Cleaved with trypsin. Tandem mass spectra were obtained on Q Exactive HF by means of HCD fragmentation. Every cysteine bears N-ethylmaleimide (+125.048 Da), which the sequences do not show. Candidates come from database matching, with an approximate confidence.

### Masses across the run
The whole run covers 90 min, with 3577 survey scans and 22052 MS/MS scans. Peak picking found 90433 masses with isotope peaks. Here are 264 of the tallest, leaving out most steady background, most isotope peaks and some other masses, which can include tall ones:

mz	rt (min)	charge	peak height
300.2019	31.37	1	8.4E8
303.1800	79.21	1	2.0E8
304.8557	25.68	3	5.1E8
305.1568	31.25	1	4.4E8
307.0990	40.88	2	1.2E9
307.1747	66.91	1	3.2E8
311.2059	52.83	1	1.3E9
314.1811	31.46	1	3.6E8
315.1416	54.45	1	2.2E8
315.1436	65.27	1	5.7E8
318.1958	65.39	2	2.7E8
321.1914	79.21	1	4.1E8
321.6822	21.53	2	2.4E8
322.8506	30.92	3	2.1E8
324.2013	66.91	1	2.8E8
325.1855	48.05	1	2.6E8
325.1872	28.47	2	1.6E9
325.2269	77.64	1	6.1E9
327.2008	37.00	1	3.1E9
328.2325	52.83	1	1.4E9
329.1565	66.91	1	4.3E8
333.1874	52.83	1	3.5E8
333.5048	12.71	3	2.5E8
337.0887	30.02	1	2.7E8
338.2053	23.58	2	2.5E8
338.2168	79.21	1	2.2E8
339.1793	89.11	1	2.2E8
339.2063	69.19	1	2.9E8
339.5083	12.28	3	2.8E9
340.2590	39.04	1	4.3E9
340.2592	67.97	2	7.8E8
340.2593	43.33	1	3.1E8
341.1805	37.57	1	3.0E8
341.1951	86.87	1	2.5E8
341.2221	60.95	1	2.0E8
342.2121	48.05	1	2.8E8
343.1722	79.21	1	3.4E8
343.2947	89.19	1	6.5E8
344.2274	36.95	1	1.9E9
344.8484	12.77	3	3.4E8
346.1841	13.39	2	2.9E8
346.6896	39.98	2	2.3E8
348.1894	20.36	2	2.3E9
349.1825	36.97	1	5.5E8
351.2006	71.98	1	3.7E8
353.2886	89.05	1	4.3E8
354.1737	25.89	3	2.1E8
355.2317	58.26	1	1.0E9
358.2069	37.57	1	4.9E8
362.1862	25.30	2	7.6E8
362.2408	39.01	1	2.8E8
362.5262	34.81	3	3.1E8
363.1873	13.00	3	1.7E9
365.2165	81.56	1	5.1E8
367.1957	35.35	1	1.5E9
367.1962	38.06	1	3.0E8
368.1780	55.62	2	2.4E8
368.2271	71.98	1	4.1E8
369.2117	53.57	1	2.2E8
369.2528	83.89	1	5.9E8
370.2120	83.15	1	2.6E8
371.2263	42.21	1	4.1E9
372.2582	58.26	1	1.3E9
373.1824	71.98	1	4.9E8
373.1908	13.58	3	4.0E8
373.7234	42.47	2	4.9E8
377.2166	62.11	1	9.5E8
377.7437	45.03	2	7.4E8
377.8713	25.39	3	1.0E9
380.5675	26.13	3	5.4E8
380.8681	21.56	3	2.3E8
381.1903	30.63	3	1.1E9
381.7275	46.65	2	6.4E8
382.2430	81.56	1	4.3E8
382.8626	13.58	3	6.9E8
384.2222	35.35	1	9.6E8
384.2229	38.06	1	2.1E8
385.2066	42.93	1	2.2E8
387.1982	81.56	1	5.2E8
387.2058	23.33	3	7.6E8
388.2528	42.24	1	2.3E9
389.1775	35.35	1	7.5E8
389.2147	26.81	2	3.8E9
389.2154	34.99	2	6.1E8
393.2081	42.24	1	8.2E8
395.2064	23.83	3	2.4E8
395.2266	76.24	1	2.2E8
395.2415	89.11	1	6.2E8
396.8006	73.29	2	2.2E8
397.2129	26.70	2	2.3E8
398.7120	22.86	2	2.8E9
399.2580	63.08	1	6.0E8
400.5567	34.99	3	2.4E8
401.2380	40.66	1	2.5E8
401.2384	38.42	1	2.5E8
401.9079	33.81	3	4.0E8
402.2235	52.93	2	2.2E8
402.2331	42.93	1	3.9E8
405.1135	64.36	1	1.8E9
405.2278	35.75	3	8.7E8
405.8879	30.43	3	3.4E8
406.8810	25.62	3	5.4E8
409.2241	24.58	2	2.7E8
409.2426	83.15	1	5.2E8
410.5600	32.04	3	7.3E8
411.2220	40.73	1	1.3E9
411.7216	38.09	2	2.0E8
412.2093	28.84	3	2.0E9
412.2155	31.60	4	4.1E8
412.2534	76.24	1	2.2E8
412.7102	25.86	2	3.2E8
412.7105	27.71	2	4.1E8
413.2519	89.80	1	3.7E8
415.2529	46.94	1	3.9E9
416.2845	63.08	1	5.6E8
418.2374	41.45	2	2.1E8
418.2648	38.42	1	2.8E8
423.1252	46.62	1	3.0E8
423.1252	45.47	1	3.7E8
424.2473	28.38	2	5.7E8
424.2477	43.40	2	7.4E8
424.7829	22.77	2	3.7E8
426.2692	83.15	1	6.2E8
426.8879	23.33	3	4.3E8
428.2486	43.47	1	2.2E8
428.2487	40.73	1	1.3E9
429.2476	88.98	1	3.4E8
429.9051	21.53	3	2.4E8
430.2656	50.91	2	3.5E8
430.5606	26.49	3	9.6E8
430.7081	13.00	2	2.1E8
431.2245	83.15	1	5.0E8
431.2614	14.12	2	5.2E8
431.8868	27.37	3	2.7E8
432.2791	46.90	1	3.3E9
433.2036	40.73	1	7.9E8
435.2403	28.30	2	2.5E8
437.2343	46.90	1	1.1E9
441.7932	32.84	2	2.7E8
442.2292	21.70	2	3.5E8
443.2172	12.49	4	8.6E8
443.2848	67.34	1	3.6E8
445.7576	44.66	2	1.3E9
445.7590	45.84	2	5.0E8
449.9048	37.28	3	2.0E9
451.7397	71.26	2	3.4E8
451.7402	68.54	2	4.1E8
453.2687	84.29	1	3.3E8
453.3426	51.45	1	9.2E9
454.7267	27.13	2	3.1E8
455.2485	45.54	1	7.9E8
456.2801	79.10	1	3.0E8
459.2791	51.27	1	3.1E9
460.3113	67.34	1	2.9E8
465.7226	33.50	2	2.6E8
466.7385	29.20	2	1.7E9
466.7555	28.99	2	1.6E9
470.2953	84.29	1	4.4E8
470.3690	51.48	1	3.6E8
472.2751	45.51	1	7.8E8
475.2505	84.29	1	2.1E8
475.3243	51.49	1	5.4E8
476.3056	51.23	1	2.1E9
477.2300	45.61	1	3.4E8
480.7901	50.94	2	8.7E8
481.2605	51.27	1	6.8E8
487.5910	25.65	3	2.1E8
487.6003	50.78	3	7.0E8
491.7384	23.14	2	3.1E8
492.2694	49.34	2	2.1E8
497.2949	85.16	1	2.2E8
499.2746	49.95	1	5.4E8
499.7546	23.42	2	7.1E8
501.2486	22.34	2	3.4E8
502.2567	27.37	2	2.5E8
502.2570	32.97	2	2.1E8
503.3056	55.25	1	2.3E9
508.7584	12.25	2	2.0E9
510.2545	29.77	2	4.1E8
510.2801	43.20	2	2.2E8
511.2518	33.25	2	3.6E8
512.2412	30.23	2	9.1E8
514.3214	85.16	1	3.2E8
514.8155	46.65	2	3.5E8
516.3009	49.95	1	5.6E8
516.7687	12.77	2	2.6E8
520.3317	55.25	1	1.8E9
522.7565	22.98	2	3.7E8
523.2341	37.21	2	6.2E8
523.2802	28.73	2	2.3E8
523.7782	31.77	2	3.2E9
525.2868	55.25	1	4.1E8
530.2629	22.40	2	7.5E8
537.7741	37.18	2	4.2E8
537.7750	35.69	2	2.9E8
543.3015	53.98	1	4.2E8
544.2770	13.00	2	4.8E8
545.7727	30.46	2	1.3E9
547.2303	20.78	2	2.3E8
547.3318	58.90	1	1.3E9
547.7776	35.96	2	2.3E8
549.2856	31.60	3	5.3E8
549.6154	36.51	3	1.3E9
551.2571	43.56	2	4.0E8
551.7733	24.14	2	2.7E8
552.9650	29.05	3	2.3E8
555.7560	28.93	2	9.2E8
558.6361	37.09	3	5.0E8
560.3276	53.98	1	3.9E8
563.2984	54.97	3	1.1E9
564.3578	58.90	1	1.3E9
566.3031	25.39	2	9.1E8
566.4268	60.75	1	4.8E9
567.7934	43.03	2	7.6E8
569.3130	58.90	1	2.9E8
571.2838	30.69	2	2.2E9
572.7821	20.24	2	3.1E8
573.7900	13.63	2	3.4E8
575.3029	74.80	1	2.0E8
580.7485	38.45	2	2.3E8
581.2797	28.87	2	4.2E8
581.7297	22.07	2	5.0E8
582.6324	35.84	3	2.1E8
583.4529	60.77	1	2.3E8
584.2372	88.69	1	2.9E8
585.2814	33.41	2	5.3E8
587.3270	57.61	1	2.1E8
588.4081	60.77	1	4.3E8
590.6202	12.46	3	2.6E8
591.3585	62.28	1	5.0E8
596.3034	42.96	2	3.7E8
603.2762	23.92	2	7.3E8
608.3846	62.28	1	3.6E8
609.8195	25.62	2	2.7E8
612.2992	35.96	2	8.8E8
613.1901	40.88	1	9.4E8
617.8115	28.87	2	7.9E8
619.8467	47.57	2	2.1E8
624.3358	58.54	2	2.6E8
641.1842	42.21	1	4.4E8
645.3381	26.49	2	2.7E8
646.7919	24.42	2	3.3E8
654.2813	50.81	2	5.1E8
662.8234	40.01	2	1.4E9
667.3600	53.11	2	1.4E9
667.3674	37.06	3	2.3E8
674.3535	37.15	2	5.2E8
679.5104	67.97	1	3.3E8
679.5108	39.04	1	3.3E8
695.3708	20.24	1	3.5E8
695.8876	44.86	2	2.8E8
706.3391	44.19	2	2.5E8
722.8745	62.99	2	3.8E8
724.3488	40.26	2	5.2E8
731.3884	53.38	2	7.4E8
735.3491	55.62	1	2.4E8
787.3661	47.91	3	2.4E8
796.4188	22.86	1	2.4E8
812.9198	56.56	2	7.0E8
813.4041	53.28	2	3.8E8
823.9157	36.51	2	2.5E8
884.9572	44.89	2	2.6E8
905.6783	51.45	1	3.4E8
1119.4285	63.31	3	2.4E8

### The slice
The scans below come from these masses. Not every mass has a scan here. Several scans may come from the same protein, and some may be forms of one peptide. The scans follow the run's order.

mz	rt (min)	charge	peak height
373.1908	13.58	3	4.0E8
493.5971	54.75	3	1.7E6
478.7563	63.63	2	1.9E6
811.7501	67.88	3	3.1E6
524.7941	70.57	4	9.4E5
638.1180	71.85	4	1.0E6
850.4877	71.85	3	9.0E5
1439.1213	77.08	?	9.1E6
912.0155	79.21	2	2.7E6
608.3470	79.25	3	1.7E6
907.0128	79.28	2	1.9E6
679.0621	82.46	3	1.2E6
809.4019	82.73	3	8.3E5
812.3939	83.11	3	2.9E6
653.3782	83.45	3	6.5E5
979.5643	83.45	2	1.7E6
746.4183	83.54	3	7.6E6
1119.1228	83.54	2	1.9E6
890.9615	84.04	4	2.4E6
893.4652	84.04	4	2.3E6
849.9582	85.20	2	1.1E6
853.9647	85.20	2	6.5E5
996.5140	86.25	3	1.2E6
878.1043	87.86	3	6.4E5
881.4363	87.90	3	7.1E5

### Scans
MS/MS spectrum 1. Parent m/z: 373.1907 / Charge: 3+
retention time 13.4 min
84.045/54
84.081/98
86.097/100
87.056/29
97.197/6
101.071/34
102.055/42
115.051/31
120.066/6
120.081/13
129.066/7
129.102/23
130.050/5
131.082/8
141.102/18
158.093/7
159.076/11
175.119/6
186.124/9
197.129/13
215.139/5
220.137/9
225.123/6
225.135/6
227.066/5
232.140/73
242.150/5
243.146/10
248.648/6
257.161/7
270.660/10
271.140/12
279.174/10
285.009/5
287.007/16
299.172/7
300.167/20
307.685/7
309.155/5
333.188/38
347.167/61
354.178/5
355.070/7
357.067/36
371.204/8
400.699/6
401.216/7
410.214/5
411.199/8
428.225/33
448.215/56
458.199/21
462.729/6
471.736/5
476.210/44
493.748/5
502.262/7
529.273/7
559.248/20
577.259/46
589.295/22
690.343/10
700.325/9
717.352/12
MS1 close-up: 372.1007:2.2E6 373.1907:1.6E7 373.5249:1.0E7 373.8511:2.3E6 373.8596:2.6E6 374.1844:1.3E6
Leading candidate: K(gg)QGTEIDGR
Assignment confidence: 0.55
Runners-up: K(gg)QGTIEDGR [0.45]
Two adjacent residues could be the other way round.
Assigned peaks (best match): 175.119 is y1; 232.140 is y2; 347.167 is y3; 589.295 is y5; 690.343 is y6; 371.204 is b2; 428.225 is b3; 529.273 is b4; 158.093 is y1-NH3; 354.178 is b2-NH3; 410.214 is b3-H2O; 411.199 is b3-NH3; 84.045 is immonium E-H2O; 86.097 is immonium L/I; 101.071 is immonium Q; 102.055 is immonium E

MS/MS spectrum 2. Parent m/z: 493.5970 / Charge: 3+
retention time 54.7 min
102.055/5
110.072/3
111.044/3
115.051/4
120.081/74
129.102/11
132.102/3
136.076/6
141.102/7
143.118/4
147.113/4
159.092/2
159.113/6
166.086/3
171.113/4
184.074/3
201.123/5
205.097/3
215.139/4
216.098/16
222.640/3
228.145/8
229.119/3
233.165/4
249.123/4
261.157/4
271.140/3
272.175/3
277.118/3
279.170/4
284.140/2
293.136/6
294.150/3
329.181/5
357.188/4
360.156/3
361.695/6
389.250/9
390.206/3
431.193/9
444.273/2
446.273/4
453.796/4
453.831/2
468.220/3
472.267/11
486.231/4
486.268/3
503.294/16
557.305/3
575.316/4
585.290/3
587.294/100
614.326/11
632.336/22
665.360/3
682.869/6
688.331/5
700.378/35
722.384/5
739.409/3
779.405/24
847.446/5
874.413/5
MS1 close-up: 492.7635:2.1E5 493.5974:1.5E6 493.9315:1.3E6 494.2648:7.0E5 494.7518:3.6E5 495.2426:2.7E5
Leading candidate: RAPFDLFENK(gg)K
Assignment confidence: 0.95
From: Heat shock protein 90 (hsp-90, Q18688)
Assigned peaks: 147.113 is y1; 389.250 is y2; 503.294 is y3; 632.336 is y4; 779.405 is y5; 390.206 is y5++; 228.145 is b2; 472.267 is b4; 587.294 is b5; 294.150 is b5++; 700.378 is b6; 847.446 is b7; 129.102 is y1-H2O; 486.268 is y3-NH3; 614.326 is y4-H2O; 444.273 is a4; 201.123 is int(DL-CO); 229.119 is int(DL); 249.123 is int(FE-CO); 277.118 is int(FE); 357.188 is int(NK(gg)); 360.156 is int(PFD); 431.193 is int(APFD); 468.220 is int(ENK(gg)-H2O); 486.231 is int(ENK(gg)); 102.055 is immonium E; 120.081 is immonium F

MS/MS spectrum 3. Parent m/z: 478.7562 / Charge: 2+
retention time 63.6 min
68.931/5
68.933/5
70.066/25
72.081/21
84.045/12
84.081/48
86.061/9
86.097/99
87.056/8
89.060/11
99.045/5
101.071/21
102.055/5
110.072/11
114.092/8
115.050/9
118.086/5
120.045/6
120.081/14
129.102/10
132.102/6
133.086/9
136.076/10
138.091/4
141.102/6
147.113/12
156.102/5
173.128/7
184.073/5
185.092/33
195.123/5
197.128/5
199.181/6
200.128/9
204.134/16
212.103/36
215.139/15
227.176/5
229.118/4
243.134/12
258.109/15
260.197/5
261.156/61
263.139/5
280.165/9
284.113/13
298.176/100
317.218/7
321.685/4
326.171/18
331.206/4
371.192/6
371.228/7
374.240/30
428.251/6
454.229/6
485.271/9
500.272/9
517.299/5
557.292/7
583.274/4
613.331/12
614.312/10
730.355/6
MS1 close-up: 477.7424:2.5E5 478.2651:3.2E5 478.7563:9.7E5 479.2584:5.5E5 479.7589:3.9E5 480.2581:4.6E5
Leading candidate: FLLEACK(+8)
Assignment confidence: 0.35
Assigned peaks: 454.229 is y3; 583.274 is y4; 261.156 is b2; 374.240 is b3; 485.271 is b4-H2O; 84.045 is immonium E-H2O; 86.097 is immonium L/I; 102.055 is immonium E; 120.081 is immonium F

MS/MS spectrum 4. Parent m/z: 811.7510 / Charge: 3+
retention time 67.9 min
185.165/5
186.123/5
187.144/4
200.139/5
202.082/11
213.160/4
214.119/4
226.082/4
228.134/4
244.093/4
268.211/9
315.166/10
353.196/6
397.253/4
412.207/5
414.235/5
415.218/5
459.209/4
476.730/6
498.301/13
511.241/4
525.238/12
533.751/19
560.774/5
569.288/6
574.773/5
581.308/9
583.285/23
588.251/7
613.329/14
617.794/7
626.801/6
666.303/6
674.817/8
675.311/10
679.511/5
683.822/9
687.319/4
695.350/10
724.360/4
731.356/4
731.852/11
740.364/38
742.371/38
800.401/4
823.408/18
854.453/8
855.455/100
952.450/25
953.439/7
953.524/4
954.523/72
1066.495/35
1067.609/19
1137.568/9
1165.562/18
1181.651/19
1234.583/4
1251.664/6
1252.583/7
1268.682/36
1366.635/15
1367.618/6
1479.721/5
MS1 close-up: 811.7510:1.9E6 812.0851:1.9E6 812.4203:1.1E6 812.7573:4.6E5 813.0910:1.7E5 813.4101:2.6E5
Leading candidate: WR(+10)VENQENVSNLVIEDTELK(+8)
Assignment confidence: 0.99
Assigned peaks: 268.211 is y2; 397.253 is y3; 498.301 is y4; 613.329 is y5; 742.371 is y6; 855.455 is y7; 954.523 is y8; 1067.609 is y9; 1181.651 is y10; 1268.682 is y11; 353.196 is b2; 581.308 is b4; 695.350 is b5; 823.408 is b6; 412.207 is b6++; 952.450 is b7; 476.730 is b7++; 1066.495 is b8; 533.751 is b8++; 1165.562 is b9; 583.285 is b9++; 626.801 is b10++; 1366.635 is b11; 683.822 is b11++; 1479.721 is b12; 740.364 is b12++; 724.360 is y6-H2O; 1251.664 is y11-NH3; 525.238 is b8-NH3++; 574.773 is b9-NH3++; 1234.583 is b10-H2O; 617.794 is b10-H2O++; 674.817 is b11-H2O++; 675.311 is b11-NH3++; 731.356 is b12-H2O++; 731.852 is b12-NH3++; 1137.568 is a9; 185.165 is int(LV-CO); 186.123 is int(NV-CO); 200.139 is int(NL-CO); 202.082 is int(SN); 213.160 is int(LV); 214.119 is int(NV); 226.082 is int(EN-H2O); 228.134 is int(NL); 244.093 is int(EN); 315.166 is int(SNL); 414.235 is int(VSNL); 459.209 is int(IEDT)

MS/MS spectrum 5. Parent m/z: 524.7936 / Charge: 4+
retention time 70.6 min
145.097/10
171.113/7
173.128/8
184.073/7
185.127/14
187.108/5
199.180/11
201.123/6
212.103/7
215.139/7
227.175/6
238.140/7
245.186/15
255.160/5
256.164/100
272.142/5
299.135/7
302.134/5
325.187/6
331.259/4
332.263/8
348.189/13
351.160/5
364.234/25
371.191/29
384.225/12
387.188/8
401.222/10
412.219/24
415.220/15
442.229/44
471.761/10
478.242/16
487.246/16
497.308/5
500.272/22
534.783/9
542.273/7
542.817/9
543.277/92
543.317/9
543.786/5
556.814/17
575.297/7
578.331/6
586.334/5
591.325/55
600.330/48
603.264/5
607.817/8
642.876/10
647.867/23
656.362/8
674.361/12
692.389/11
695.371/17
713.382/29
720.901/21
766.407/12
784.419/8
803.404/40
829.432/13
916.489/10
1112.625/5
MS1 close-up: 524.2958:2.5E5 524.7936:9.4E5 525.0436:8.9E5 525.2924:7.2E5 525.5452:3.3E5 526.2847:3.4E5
Leading candidate: ILHVDNHIGISIAGLTADAR(+10)
Assignment confidence: 0.99
Assigned peaks: 185.127 is y1; 256.164 is y2; 371.191 is y3; 442.229 is y4; 543.277 is y5; 272.142 is y5++; 656.362 is y6; 713.382 is y7; 784.419 is y8; 227.175 is b2; 364.234 is b3; 578.331 is b5; 829.432 is b7; 415.220 is b7++; 471.761 is b8++; 500.272 is b9++; 1112.625 is b10; 556.814 is b10++; 600.330 is b11++; 692.389 is b13++; 720.901 is b14++; 695.371 is y7-H2O; 348.189 is y7-H2O++; 766.407 is y8-H2O; 674.361 is b6-H2O; 591.325 is b11-H2O++; 647.867 is b12-H2O++; 199.180 is a2; 171.113 is int(IG); 173.128 is int(IS-CO); 201.123 is int(IS); 215.139 is int(LT)

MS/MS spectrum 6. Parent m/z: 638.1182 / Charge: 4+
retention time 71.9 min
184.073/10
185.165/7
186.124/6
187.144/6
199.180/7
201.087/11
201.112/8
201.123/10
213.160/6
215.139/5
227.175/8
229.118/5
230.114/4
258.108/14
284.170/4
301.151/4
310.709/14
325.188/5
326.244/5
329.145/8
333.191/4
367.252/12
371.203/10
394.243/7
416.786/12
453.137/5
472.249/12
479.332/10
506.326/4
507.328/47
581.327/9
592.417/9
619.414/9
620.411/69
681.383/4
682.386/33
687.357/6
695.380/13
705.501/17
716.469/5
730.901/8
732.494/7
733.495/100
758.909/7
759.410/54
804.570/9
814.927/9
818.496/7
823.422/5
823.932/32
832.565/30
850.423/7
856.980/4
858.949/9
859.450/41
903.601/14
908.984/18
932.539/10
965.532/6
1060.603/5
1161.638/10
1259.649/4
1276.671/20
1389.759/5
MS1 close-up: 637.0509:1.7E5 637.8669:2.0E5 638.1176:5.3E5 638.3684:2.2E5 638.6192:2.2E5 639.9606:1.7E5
Leading candidate: R(+10)LNIIIVAEGAIDTQNK(+8)PITSEK(+8)
Assignment confidence: 0.99
Assigned peaks: 284.170 is y2; 371.203 is y3; 472.249 is y4; 682.386 is y6; 818.496 is y7; 932.539 is y8; 1060.603 is y9; 1161.638 is y10; 581.327 is y10++; 1276.671 is y11; 1389.759 is y12; 695.380 is y12++; 730.901 is y13++; 759.410 is y14++; 823.932 is y15++; 859.450 is y16++; 908.984 is y17++; 965.532 is y18++; 394.243 is b3; 507.328 is b4; 620.411 is b5; 310.709 is b5++; 733.495 is b6; 367.252 is b6++; 832.565 is b7; 416.786 is b7++; 903.601 is b8; 1259.649 is y11-NH3; 814.927 is y15-H2O++; 716.469 is b6-NH3; 479.332 is a4; 592.417 is a5; 705.501 is a6; 804.570 is a7; 185.165 is int(IV-CO); 187.144 is int(IT-CO); 199.180 is int(II-CO); 201.087 is int(AE); 201.123 is int(ID-CO); 213.160 is int(IV); 215.139 is int(IT); 227.175 is int(II); 229.118 is int(ID); 230.114 is int(TQ); 258.108 is int(AEG); 326.244 is int(IIV); 329.145 is int(AEGA)

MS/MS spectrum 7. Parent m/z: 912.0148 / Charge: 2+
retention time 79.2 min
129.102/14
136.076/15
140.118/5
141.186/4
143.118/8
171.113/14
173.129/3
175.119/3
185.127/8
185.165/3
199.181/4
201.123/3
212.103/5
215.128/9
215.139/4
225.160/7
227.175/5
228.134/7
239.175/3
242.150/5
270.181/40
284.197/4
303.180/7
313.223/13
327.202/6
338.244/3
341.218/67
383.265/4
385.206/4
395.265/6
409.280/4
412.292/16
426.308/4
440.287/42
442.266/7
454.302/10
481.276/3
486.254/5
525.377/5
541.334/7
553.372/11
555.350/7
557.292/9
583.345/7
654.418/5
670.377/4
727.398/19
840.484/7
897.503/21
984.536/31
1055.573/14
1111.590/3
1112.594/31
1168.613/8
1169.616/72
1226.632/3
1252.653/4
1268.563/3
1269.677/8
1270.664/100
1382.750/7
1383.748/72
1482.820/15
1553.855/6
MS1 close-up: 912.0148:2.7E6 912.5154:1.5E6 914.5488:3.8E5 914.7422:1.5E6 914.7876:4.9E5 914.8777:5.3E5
Leading candidate: GLVAVITGGASGLGLATAER(+10)
Assignment confidence: 0.99
Assigned peaks: 185.127 is y1; 385.206 is y3; 486.254 is y4; 557.292 is y5; 670.377 is y6; 727.398 is y7; 840.484 is y8; 897.503 is y9; 984.536 is y10; 1055.573 is y11; 1112.594 is y12; 1169.616 is y13; 1270.664 is y14; 1383.748 is y15; 1482.820 is y16; 1553.855 is y17; 171.113 is b2; 270.181 is b3; 341.218 is b4; 440.287 is b5; 553.372 is b6; 654.418 is b7; 1252.653 is y14-H2O; 143.118 is a2; 313.223 is a4; 412.292 is a5; 525.377 is a6; 215.139 is int(IT); 228.134 is int(GLG); 242.150 is int(GLA); 284.197 is int(LVA); 383.265 is int(LVAV)

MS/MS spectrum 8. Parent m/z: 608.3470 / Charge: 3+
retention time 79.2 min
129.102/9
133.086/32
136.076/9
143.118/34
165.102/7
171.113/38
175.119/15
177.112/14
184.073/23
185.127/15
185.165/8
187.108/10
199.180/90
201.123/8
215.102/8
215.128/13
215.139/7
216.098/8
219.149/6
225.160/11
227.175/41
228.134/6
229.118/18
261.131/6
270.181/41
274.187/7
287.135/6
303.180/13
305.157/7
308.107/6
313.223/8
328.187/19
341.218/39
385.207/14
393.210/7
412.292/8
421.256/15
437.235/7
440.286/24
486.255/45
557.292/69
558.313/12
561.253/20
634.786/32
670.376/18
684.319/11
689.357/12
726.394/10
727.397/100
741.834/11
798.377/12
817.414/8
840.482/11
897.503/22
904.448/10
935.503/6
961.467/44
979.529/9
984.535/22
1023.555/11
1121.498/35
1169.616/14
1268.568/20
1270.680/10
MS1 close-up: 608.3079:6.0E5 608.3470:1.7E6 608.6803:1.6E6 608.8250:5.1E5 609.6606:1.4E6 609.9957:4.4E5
The same neutral mass as scan 7, at another charge and at about the same time. The peaks in common include scan 7's y4, y5, y6, y7, y8, y9, y10 and y13.
Leading candidate: GLVAVITGGASGLGLATAER(+10)
Assignment confidence: 0.99
Assigned peaks: 185.127 is y1; 385.207 is y3; 486.255 is y4; 557.292 is y5; 670.376 is y6; 727.397 is y7; 840.482 is y8; 897.503 is y9; 984.535 is y10; 1169.616 is y13; 171.113 is b2; 270.181 is b3; 341.218 is b4; 440.286 is b5; 143.118 is a2; 313.223 is a4; 412.292 is a5; 215.139 is int(IT); 216.098 is int(TGG); 228.134 is int(GLG); 287.135 is int(TGGA)

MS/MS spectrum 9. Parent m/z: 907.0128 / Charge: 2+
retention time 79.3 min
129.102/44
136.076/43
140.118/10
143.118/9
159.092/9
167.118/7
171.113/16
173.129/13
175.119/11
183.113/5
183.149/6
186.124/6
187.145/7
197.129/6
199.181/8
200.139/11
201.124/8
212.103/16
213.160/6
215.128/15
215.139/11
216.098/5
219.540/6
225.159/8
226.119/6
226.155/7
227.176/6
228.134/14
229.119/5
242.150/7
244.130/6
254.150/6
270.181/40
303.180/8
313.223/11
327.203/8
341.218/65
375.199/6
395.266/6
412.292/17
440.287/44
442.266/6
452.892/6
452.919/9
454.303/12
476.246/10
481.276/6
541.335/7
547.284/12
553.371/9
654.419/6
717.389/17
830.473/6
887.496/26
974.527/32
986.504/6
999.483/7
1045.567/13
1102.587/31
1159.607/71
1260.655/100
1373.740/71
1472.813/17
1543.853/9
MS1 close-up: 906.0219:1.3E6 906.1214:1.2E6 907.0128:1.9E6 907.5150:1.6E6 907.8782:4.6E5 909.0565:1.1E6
Compared with scan 7, this peptide measures about 10.00 Da lighter. The peaks in common include scan 7's b2, b3, b4, b5, b6 and b7. Moved by the same mass: scan 7's y1 to 175.119, y3 to 375.199, y4 to 476.246, y5 to 547.284, y7 to 717.389.
Leading candidate: GLVAVITGGASGLGLATAER
Assignment confidence: 0.99
Assigned peaks: 175.119 is y1; 375.199 is y3; 476.246 is y4; 547.284 is y5; 717.389 is y7; 830.473 is y8; 887.496 is y9; 974.527 is y10; 1045.567 is y11; 1102.587 is y12; 1159.607 is y13; 1260.655 is y14; 1373.740 is y15; 1472.813 is y16; 1543.853 is y17; 171.113 is b2; 270.181 is b3; 341.218 is b4; 440.287 is b5; 553.371 is b6; 654.419 is b7; 143.118 is a2; 313.223 is a4; 412.292 is a5; 187.145 is int(IT-CO); 197.129 is int(IT-H2O); 213.160 is int(LV); 215.139 is int(IT); 216.098 is int(TGG); 226.119 is int(ATA-H2O); 228.134 is int(GLG); 242.150 is int(GLA); 244.130 is int(ATA)

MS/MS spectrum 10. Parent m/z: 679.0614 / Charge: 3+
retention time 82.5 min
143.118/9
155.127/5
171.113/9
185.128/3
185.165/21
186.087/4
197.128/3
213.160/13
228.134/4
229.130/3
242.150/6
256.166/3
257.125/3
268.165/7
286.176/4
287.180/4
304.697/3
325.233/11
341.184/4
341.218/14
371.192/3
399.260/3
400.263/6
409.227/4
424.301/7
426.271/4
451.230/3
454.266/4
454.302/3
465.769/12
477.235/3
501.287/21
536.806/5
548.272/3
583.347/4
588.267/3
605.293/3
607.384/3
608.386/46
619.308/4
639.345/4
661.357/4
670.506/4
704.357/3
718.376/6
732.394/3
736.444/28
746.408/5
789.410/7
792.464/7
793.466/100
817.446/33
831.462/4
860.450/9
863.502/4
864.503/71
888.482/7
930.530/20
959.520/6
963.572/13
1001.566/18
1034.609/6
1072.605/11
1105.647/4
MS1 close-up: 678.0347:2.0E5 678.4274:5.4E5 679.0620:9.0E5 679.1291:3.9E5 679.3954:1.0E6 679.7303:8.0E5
Leading candidate: LVQIEYALAAVAGGAPSVGIK(+8)
Assignment confidence: 0.99
Assigned peaks: 155.127 is y1; 325.233 is y3; 424.301 is y4; 608.386 is y6; 304.697 is y6++; 736.444 is y8; 793.466 is y9; 864.503 is y10; 963.572 is y11; 1034.609 is y12; 1105.647 is y13; 213.160 is b2; 341.218 is b3; 454.302 is b4; 583.347 is b5; 746.408 is b6; 817.446 is b7; 930.530 is b8; 1001.566 is b9; 1072.605 is b10; 185.165 is a2; 143.118 is int(AV-CO); 171.113 is int(AV); 185.128 is int(AL); 186.087 is int(AGG); 228.134 is int(VQ); 242.150 is int(QI); 256.166 is int(ALA); 257.125 is int(AGGA); 341.184 is int(PSVG); 371.192 is int(QIE); 454.266 is int(PSVGI); 477.235 is int(IEYA)

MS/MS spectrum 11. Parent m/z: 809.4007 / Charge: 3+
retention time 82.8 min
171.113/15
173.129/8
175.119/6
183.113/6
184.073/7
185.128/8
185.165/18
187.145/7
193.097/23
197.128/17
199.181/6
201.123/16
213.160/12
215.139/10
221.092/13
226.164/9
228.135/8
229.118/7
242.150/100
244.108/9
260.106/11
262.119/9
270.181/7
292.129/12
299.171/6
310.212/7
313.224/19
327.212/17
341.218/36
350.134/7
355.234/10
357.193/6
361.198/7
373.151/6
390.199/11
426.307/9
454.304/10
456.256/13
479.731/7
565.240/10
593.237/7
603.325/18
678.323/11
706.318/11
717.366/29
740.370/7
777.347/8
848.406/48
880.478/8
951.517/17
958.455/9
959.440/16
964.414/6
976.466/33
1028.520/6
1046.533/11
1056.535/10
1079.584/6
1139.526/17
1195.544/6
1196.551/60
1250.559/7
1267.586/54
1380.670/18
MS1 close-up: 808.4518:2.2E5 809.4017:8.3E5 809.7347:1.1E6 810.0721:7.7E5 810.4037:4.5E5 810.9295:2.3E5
Leading candidate: GALVLGYEGWLAGYQMNFETAK(+8)
Assignment confidence: 0.99
Assigned peaks: 226.164 is y2; 327.212 is y3; 456.256 is y4; 603.325 is y5; 717.366 is y6; 848.406 is y7; 976.466 is y8; 1139.526 is y9; 1196.551 is y10; 1267.586 is y11; 1380.670 is y12; 242.150 is b3; 341.218 is b4; 454.304 is b5; 1046.533 is b10; 959.440 is y8-NH3; 479.731 is y8-H2O++; 1250.559 is y11-NH3; 1028.520 is b10-H2O; 313.224 is a4; 426.307 is a5; 171.113 is int(LG); 185.128 is int(AL); 185.165 is int(LV-CO); 193.097 is int(GY-CO); 213.160 is int(LV); 221.092 is int(GY); 244.108 is int(GW); 260.106 is int(QM); 262.119 is int(NF); 270.181 is int(VLG); 292.129 is int(YQ); 350.134 is int(GYE); 357.193 is int(GWL); 373.151 is int(EGW)

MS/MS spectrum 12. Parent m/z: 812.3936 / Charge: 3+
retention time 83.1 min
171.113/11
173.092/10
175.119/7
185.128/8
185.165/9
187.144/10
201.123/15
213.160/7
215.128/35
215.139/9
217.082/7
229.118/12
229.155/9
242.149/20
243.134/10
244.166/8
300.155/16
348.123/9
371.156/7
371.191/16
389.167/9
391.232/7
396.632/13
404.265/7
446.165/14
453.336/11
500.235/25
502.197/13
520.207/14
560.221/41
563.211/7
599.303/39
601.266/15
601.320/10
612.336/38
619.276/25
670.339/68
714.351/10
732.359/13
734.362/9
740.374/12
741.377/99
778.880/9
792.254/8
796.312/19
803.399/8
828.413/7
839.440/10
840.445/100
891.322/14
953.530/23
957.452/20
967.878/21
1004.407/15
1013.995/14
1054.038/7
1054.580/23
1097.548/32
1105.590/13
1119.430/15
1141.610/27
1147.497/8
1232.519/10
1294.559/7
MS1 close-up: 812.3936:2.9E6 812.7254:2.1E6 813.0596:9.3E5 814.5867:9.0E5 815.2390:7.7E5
Leading candidate: TASEMVLADDNFSTIVAAVEEGR(+10)
Assignment confidence: 0.99
Assigned peaks: 185.128 is y1; 242.149 is y2; 371.191 is y3; 500.235 is y4; 599.303 is y5; 300.155 is y5++; 670.339 is y6; 741.377 is y7; 840.445 is y8; 953.530 is y9; 1054.580 is y10; 1141.610 is y11; 173.092 is b2; 389.167 is b4; 520.207 is b5; 619.276 is b6; 732.359 is b7; 803.399 is b8; 1147.497 is b11; 1294.559 is b12; 371.156 is b4-H2O; 502.197 is b5-H2O; 601.266 is b6-H2O; 714.351 is b7-H2O; 171.113 is int(VA); 185.165 is int(VL-CO); 187.144 is int(TI-CO); 201.123 is int(VE-CO); 213.160 is int(VL); 215.139 is int(TI); 217.082 is int(SE); 229.118 is int(VE); 348.123 is int(SEM)

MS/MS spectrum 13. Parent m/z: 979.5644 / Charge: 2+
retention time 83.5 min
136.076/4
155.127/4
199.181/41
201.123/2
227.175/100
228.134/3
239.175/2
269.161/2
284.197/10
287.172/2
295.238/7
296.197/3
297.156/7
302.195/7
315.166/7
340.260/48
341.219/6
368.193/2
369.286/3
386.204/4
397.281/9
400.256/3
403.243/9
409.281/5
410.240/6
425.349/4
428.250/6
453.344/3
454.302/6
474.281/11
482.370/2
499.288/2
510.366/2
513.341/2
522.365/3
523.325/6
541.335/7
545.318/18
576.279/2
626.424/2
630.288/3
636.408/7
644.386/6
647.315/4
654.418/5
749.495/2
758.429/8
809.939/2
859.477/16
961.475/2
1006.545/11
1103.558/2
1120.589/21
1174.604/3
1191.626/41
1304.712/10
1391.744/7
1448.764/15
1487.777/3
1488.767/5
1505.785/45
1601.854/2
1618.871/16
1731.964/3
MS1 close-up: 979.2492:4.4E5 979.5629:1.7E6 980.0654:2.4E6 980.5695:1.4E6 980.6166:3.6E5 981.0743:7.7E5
Leading candidate: ILIIGGSIANFTNVAATFK(+8)
Assignment confidence: 0.99
Assigned peaks: 155.127 is y1; 302.195 is y2; 403.243 is y3; 474.281 is y4; 545.318 is y5; 644.386 is y6; 758.429 is y7; 859.477 is y8; 1006.545 is y9; 1120.589 is y10; 1191.626 is y11; 1304.712 is y12; 1391.744 is y13; 1448.764 is y14; 1505.785 is y15; 1618.871 is y16; 809.939 is y16++; 1731.964 is y17; 227.175 is b2; 340.260 is b3; 453.344 is b4; 510.366 is b5; 654.418 is b7; 1103.558 is y10-NH3; 1174.604 is y11-NH3; 1487.777 is y15-H2O; 1488.767 is y15-NH3; 1601.854 is y16-NH3; 636.408 is b7-H2O; 749.495 is b8-H2O; 199.181 is a2; 425.349 is a4; 482.370 is a5; 626.424 is a7; 201.123 is int(SI); 228.134 is int(IGG); 284.197 is int(IIG); 297.156 is int(TNV-H2O); 315.166 is int(TNV); 341.219 is int(IIGG); 386.204 is int(SIAN); 397.281 is int(LIIG)

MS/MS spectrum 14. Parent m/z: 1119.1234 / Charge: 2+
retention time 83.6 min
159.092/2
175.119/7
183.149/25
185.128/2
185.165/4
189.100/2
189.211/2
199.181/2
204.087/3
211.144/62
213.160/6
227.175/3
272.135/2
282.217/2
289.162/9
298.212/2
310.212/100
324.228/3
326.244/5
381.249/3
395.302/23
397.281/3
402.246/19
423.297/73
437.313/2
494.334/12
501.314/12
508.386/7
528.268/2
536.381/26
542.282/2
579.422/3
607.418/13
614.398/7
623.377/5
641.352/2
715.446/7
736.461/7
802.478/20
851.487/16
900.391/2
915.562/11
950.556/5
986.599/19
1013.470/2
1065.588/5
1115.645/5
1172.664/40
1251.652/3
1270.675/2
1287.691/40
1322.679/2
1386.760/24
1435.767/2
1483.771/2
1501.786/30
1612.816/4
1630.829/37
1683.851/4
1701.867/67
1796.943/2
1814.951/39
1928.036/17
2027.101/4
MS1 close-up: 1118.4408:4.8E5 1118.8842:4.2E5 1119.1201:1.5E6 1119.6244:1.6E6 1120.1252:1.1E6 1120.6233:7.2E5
Leading candidate: PLVIIAEDVDGEALSTLVLNR
Assignment confidence: 0.99
Assigned peaks: 175.119 is y1; 289.162 is y2; 402.246 is y3; 501.314 is y4; 614.398 is y5; 715.446 is y6; 802.478 is y7; 915.562 is y8; 986.599 is y9; 1115.645 is y10; 1172.664 is y11; 1287.691 is y12; 1386.760 is y13; 1501.786 is y14; 1630.829 is y15; 1701.867 is y16; 1814.951 is y17; 1928.036 is y18; 2027.101 is y19; 211.144 is b2; 310.212 is b3; 423.297 is b4; 536.381 is b5; 607.418 is b6; 736.461 is b7; 851.487 is b8; 950.556 is b9; 1065.588 is b10; 1251.652 is b12; 1322.679 is b13; 1435.767 is b14; 272.135 is y2-NH3; 1270.675 is y12-NH3; 1483.771 is y14-H2O; 1612.816 is y15-H2O; 1683.851 is y16-H2O; 1796.943 is y17-H2O; 183.149 is a2; 282.217 is a3; 395.302 is a4; 508.386 is a5; 579.422 is a6; 185.128 is int(IA); 185.165 is int(LV-CO); 199.181 is int(II-CO); 213.160 is int(LV); 227.175 is int(II); 298.212 is int(IIA); 326.244 is int(LVI); 397.281 is int(VIIA)

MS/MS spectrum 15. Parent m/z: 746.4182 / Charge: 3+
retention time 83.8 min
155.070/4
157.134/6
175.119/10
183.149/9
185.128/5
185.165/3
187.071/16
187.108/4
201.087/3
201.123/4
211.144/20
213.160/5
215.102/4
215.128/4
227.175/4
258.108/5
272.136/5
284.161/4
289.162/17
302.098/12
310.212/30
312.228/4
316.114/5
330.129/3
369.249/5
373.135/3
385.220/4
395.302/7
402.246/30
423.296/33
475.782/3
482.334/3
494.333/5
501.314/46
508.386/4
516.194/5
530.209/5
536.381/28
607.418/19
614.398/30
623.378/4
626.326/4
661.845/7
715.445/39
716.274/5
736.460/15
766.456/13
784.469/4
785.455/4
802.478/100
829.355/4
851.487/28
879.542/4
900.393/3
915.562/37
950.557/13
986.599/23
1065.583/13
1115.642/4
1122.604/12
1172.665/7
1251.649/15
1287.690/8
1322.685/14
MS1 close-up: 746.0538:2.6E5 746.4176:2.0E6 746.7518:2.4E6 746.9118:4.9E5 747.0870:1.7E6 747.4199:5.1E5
The same neutral mass as scan 14, in a different charge state and at about the same time. The peaks in common include scan 14's y5, y6, y7, y8, y9, y10, y11 and y12.
Leading candidate: PLVIIAEDVDGEALSTLVLNR
Assignment confidence: 0.99
Assigned peaks: 175.119 is y1; 289.162 is y2; 402.246 is y3; 501.314 is y4; 614.398 is y5; 715.445 is y6; 802.478 is y7; 915.562 is y8; 986.599 is y9; 1115.642 is y10; 1172.665 is y11; 1287.690 is y12; 211.144 is b2; 310.212 is b3; 423.296 is b4; 536.381 is b5; 607.418 is b6; 736.460 is b7; 851.487 is b8; 950.557 is b9; 1065.583 is b10; 1122.604 is b11; 1251.649 is b12; 1322.685 is b13; 272.136 is y2-NH3; 385.220 is y3-NH3; 784.469 is y7-H2O; 785.455 is y7-NH3; 183.149 is a2; 395.302 is a4; 508.386 is a5; 157.134 is int(IA-CO); 185.128 is int(IA); 185.165 is int(LV-CO); 187.071 is int(GE); 187.108 is int(DV-CO); 201.087 is int(AE); 201.123 is int(LS); 213.160 is int(LV); 215.102 is int(DV); 227.175 is int(II); 258.108 is int(GEA); 302.098 is int(DGE); 316.114 is int(AED); 330.129 is int(DVD); 373.135 is int(DGEA)

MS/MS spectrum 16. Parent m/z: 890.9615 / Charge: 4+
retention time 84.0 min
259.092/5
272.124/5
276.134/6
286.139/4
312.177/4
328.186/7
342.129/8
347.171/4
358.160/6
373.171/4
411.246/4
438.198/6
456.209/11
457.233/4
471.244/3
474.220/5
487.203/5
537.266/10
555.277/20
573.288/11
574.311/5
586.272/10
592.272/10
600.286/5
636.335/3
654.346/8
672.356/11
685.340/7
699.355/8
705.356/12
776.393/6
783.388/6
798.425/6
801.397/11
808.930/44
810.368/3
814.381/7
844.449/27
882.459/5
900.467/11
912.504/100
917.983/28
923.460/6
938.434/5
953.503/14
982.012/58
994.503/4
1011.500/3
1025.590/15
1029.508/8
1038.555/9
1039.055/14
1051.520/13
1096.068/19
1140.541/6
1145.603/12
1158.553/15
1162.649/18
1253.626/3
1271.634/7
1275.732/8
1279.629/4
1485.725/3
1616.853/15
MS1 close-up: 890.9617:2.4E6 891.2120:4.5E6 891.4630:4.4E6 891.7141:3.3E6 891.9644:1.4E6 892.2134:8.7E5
Leading candidate: AAETTVVEVEEIVDIGAFAPEDIHIPQIYVHR
Assignment confidence: 0.99
Assigned peaks: 312.177 is y2; 411.246 is y3; 574.311 is y4; 912.504 is y7; 1025.590 is y8; 1162.649 is y9; 1275.732 is y10; 1616.853 is y13; 808.930 is y13++; 844.449 is y14++; 917.983 is y15++; 953.503 is y16++; 982.012 is y17++; 1038.555 is y18++; 1096.068 is y19++; 1145.603 is y20++; 272.124 is b3; 373.171 is b4; 474.220 is b5; 573.288 is b6; 672.356 is b7; 801.397 is b8; 900.467 is b9; 1029.508 is b10; 1158.553 is b11; 1271.634 is b12; 1485.725 is b14; 798.425 is y6-NH3; 456.209 is b5-H2O; 555.277 is b6-H2O; 654.346 is b7-H2O; 783.388 is b8-H2O; 882.459 is b9-H2O; 1011.500 is b10-H2O; 1140.541 is b11-H2O; 1253.626 is b12-H2O; 259.092 is int(EE); 276.134 is int(GAF); 286.139 is int(DIG); 328.186 is int(VVE); 342.129 is int(PED); 347.171 is int(GAFA); 358.160 is int(EVE); 471.244 is int(VEEI); 487.203 is int(EVEE); 592.272 is int(PEDIH); 705.356 is int(PEDIHI); 1039.055 is y18++ 13C

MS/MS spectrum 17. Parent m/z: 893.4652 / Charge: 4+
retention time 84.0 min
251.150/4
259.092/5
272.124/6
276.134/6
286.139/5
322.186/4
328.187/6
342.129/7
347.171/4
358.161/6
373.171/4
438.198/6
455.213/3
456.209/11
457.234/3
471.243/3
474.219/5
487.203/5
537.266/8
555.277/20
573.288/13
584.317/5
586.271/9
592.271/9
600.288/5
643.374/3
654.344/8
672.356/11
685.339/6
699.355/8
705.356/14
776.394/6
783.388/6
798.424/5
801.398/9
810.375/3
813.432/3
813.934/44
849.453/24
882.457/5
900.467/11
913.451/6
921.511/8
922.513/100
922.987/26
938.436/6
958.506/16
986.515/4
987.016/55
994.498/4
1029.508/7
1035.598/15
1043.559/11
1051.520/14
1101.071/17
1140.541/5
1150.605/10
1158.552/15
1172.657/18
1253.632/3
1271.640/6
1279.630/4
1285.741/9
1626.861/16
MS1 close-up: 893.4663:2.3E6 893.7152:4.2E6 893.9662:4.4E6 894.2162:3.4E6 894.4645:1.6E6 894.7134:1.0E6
Relative to scan 16, the neutral mass is about 10.01 Da heavier. Shared peaks include that scan's b5, b6, b7, b8, b9, b10, b11 and b12. Moved by the same mass: that scan's y2 to 322.186, y4 to 584.317, y7 to 922.513, y8 to 1035.598, y9 to 1172.657.
Leading candidate: AAETTVVEVEEIVDIGAFAPEDIHIPQIYVHR(+10)
Assignment confidence: 0.99
Assigned peaks: 322.186 is y2; 584.317 is y4; 922.513 is y7; 1035.598 is y8; 1172.657 is y9; 1285.741 is y10; 643.374 is y10++; 1626.861 is y13; 813.934 is y13++; 849.453 is y14++; 922.987 is y15++; 958.506 is y16++; 987.016 is y17++; 1043.559 is y18++; 1101.071 is y19++; 1150.605 is y20++; 272.124 is b3; 373.171 is b4; 474.219 is b5; 573.288 is b6; 672.356 is b7; 801.398 is b8; 900.467 is b9; 1029.508 is b10; 1158.552 is b11; 1271.640 is b12; 456.209 is b5-H2O; 555.277 is b6-H2O; 654.344 is b7-H2O; 783.388 is b8-H2O; 882.457 is b9-H2O; 1140.541 is b11-H2O; 1253.632 is b12-H2O; 251.150 is int(IH); 259.092 is int(EE); 276.134 is int(GAF); 286.139 is int(DIG); 328.187 is int(VVE); 342.129 is int(PED); 347.171 is int(GAFA); 358.161 is int(EVE); 455.213 is int(PEDI); 471.243 is int(VEEI); 487.203 is int(EVEE); 592.271 is int(PEDIH); 705.356 is int(PEDIHI)

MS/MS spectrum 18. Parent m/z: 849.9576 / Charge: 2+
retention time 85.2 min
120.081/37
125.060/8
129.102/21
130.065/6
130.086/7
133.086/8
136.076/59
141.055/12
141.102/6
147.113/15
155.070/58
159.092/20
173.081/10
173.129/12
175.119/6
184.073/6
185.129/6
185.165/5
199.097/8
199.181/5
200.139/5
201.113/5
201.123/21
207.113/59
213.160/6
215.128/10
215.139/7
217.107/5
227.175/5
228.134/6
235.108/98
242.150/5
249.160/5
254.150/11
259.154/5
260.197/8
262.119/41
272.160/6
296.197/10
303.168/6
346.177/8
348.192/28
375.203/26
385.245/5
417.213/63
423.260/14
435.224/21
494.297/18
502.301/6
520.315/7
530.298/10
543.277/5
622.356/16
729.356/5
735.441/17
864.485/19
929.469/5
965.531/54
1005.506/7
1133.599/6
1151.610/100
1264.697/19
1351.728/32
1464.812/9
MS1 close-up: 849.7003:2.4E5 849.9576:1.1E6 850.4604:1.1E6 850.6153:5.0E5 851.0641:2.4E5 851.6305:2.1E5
Leading candidate: AYLSIWTELQAYIK
Assignment confidence: 0.99
Assigned peaks: 147.113 is y1; 260.197 is y2; 423.260 is y3; 494.297 is y4; 622.356 is y5; 735.441 is y6; 864.485 is y7; 965.531 is y8; 1151.610 is y9; 1264.697 is y10; 1351.728 is y11; 1464.812 is y12; 235.108 is b2; 348.192 is b3; 435.224 is b4; 129.102 is y1-H2O; 130.086 is y1-NH3; 1133.599 is y9-H2O; 417.213 is b4-H2O; 530.298 is b5-H2O; 207.113 is a2; 173.129 is int(LS-CO); 201.123 is int(LS); 242.150 is int(LQ); 136.076 is immonium Y; 159.092 is immonium W

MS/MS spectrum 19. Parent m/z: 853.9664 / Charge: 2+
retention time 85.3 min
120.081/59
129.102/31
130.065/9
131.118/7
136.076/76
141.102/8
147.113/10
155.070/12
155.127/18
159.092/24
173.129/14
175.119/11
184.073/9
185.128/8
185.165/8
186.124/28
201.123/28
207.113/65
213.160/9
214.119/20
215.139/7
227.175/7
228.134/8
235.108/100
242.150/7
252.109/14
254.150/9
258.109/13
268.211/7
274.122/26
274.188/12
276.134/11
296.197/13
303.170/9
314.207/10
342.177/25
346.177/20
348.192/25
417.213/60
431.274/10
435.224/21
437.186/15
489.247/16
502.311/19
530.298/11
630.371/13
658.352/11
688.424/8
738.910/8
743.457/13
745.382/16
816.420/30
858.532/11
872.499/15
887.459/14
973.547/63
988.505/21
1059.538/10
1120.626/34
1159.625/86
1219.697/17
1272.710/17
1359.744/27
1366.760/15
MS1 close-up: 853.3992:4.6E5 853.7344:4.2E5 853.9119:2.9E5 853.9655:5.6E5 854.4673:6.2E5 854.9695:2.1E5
Relative to scan 18, the neutral mass is about 8.02 Da heavier. The peaks in common include scan 18's b2, b3 and b4. Moved by the same mass: that scan's y1 to 155.127, y2 to 268.211, y3 to 431.274, y4 to 502.311, y5 to 630.371.
Leading candidate: AYLSIWTELQAYIK(+8)
Assignment confidence: 0.99
Assigned peaks: 155.127 is y1; 268.211 is y2; 431.274 is y3; 502.311 is y4; 630.371 is y5; 743.457 is y6; 872.499 is y7; 973.547 is y8; 1159.625 is y9; 1272.710 is y10; 1359.744 is y11; 235.108 is b2; 348.192 is b3; 435.224 is b4; 417.213 is b4-H2O; 530.298 is b5-H2O; 207.113 is a2; 173.129 is int(LS-CO); 201.123 is int(LS); 242.150 is int(LQ); 296.197 is int(LSI-H2O); 314.207 is int(LSI); 136.076 is immonium Y; 159.092 is immonium W

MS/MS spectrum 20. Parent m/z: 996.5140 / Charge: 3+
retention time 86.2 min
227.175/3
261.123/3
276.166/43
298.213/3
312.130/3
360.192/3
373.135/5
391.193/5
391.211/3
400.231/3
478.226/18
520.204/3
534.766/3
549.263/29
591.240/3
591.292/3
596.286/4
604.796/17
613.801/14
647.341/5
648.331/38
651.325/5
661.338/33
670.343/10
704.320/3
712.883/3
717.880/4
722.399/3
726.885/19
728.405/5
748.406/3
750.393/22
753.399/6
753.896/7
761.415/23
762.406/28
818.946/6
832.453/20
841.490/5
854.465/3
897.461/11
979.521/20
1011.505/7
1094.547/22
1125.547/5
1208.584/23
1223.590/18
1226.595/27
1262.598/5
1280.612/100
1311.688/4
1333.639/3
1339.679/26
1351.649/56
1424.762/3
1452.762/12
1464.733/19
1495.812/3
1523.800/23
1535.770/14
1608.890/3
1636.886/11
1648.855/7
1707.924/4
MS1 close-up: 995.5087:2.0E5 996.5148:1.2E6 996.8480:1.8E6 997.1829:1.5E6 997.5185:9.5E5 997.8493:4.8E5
Leading candidate: RFSPYVFNGGTILAIAGEDFAIVASDTR
Assignment confidence: 0.99
Assigned peaks: 276.166 is y2; 391.193 is y3; 478.226 is y4; 549.263 is y5; 648.331 is y6; 761.415 is y7; 832.453 is y8; 979.521 is y9; 1094.547 is y10; 1223.590 is y11; 1280.612 is y12; 1351.649 is y13; 1464.733 is y14; 1535.770 is y15; 1648.855 is y16; 391.211 is b3; 651.325 is b5; 750.393 is b6; 897.461 is b7; 1011.505 is b8; 534.766 is b9++; 1125.547 is b10; 1226.595 is b11; 613.801 is b11++; 1339.679 is b12; 670.343 is b12++; 1452.762 is b13; 726.885 is b13++; 1523.800 is b14; 762.406 is b14++; 1636.886 is b15; 818.946 is b15++; 1707.924 is b16; 854.465 is b16++; 1262.598 is y12-H2O; 1333.639 is y13-H2O; 1208.584 is b11-H2O; 604.796 is b11-H2O++; 661.338 is b12-H2O++; 717.880 is b13-H2O++; 753.399 is b14-H2O++; 753.896 is b14-NH3++; 722.399 is a6; 1311.688 is a12; 1424.762 is a13; 1495.812 is a14; 1608.890 is a15; 227.175 is int(IL); 261.123 is int(PY); 298.213 is int(ILA); 360.192 is int(PYV); 373.135 is int(AGED)

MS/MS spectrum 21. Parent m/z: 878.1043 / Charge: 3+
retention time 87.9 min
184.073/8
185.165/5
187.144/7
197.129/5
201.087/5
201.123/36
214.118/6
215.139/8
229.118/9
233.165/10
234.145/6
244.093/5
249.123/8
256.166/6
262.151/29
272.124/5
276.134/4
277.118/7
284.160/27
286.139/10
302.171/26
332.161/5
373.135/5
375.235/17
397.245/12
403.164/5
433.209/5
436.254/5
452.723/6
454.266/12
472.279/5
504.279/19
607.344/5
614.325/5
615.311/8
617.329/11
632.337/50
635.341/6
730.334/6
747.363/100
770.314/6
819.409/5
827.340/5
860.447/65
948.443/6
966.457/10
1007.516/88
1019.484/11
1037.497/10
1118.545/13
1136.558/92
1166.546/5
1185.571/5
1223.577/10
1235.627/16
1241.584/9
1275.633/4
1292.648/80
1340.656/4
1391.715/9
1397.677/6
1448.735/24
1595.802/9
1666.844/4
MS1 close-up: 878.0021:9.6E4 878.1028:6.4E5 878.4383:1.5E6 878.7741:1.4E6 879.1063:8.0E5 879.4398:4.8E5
Leading candidate: SLTLGYMAEAFGVGVEFIDQELSR
Assignment confidence: 0.99
Assigned peaks: 262.151 is y2; 375.235 is y3; 504.279 is y4; 632.337 is y5; 747.363 is y6; 860.447 is y7; 1007.516 is y8; 1136.558 is y9; 1235.627 is y10; 1292.648 is y11; 1391.715 is y12; 1448.735 is y13; 1595.802 is y14; 1666.844 is y15; 201.123 is b2; 302.171 is b3; 472.279 is b5; 635.341 is b6; 966.457 is b9; 1037.497 is b10; 1241.584 is b12; 1340.656 is b13; 1397.677 is b14; 614.325 is y5-H2O; 615.311 is y5-NH3; 730.334 is y6-NH3; 1118.545 is y9-H2O; 1275.633 is y11-NH3; 284.160 is b3-H2O; 397.245 is b4-H2O; 454.266 is b5-H2O; 617.329 is b6-H2O; 819.409 is b8-H2O; 948.443 is b9-H2O; 1019.484 is b10-H2O; 1166.546 is b11-H2O; 1223.577 is b12-H2O; 607.344 is a6; 187.144 is int(LT-CO); 197.129 is int(LT-H2O); 201.087 is int(AE); 214.118 is int(GVG); 215.139 is int(LT); 229.118 is int(VE); 244.093 is int(DQ); 249.123 is int(EF-CO); 256.166 is int(VGV); 272.124 is int(AEA); 276.134 is int(AFG); 277.118 is int(EF); 286.139 is int(GVE); 373.135 is int(DQE); 403.164 is int(MAEA); 433.209 is int(GVEF)

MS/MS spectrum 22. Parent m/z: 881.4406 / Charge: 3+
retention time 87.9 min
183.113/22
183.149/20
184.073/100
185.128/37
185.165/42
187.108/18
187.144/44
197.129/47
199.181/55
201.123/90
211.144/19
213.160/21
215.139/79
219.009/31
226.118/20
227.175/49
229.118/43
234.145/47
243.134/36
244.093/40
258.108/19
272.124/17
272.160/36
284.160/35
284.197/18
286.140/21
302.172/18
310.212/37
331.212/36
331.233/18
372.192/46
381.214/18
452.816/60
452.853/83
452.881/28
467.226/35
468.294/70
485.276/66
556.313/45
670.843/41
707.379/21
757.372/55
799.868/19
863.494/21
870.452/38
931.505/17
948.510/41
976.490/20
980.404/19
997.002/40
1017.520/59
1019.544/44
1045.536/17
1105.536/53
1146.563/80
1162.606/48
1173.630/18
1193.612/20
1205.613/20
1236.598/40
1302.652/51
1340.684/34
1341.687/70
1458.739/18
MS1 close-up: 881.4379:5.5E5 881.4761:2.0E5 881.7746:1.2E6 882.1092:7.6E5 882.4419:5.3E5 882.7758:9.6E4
Relative to scan 21, this peptide measures about 10.01 Da heavier. Shared peaks include scan 21's b2 and b3. Moved by the same mass: that scan's y2 to 272.160, y6 to 757.372, y7 to 870.452, y8 to 1017.520, y9 to 1146.563.
Leading candidate: SLTLGYMAEAFGVGVEFIDQELSR(+10)
Assignment confidence: 0.90
Assigned peaks: 185.128 is y1; 272.160 is y2; 757.372 is y6; 870.452 is y7; 1017.520 is y8; 1146.563 is y9; 1302.652 is y11; 1458.739 is y13; 201.123 is b2; 302.172 is b3; 1105.536 is y20-H2O++; 183.113 is b2-H2O; 284.160 is b3-H2O; 272.124 is int(AEA); 286.140 is int(GVE)

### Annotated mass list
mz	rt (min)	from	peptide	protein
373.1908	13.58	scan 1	K(gg)QGTEIDGR (uncertain)	-
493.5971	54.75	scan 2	RAPFDLFENK(gg)K	hsp-90
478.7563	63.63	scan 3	FLLEACK(+8) (only a guess)	-
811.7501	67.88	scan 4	WR(+10)VENQENVSNLVIEDTELK(+8)	-
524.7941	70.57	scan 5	ILHVDNHIGISIAGLTADAR(+10)	-
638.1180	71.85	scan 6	R(+10)LNIIIVAEGAIDTQNK(+8)PITSEK(+8)	-
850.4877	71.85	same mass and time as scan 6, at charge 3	R(+10)LNIIIVAEGAIDTQNK(+8)PITSEK(+8)	-
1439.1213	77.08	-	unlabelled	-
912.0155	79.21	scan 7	GLVAVITGGASGLGLATAER(+10)	-
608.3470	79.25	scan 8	GLVAVITGGASGLGLATAER(+10)	-
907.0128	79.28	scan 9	GLVAVITGGASGLGLATAER	-
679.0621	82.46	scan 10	LVQIEYALAAVAGGAPSVGIK(+8)	-
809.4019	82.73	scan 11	GALVLGYEGWLAGYQMNFETAK(+8)	-
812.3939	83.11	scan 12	TASEMVLADDNFSTIVAAVEEGR(+10)	-
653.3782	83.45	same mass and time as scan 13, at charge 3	ILIIGGSIANFTNVAATFK(+8)	-
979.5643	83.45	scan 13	ILIIGGSIANFTNVAATFK(+8)	-
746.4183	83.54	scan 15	PLVIIAEDVDGEALSTLVLNR	-
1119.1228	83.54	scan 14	PLVIIAEDVDGEALSTLVLNR	-
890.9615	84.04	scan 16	AAETTVVEVEEIVDIGAFAPEDIHIPQIYVHR	-
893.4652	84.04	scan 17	AAETTVVEVEEIVDIGAFAPEDIHIPQIYVHR(+10)	-
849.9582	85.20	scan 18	AYLSIWTELQAYIK	-
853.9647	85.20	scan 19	AYLSIWTELQAYIK(+8)	-
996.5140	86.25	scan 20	RFSPYVFNGGTILAIAGEDFAIVASDTR	-
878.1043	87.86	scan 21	SLTLGYMAEAFGVGVEFIDQELSR	-
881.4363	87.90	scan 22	SLTLGYMAEAFGVGVEFIDQELSR(+10)	-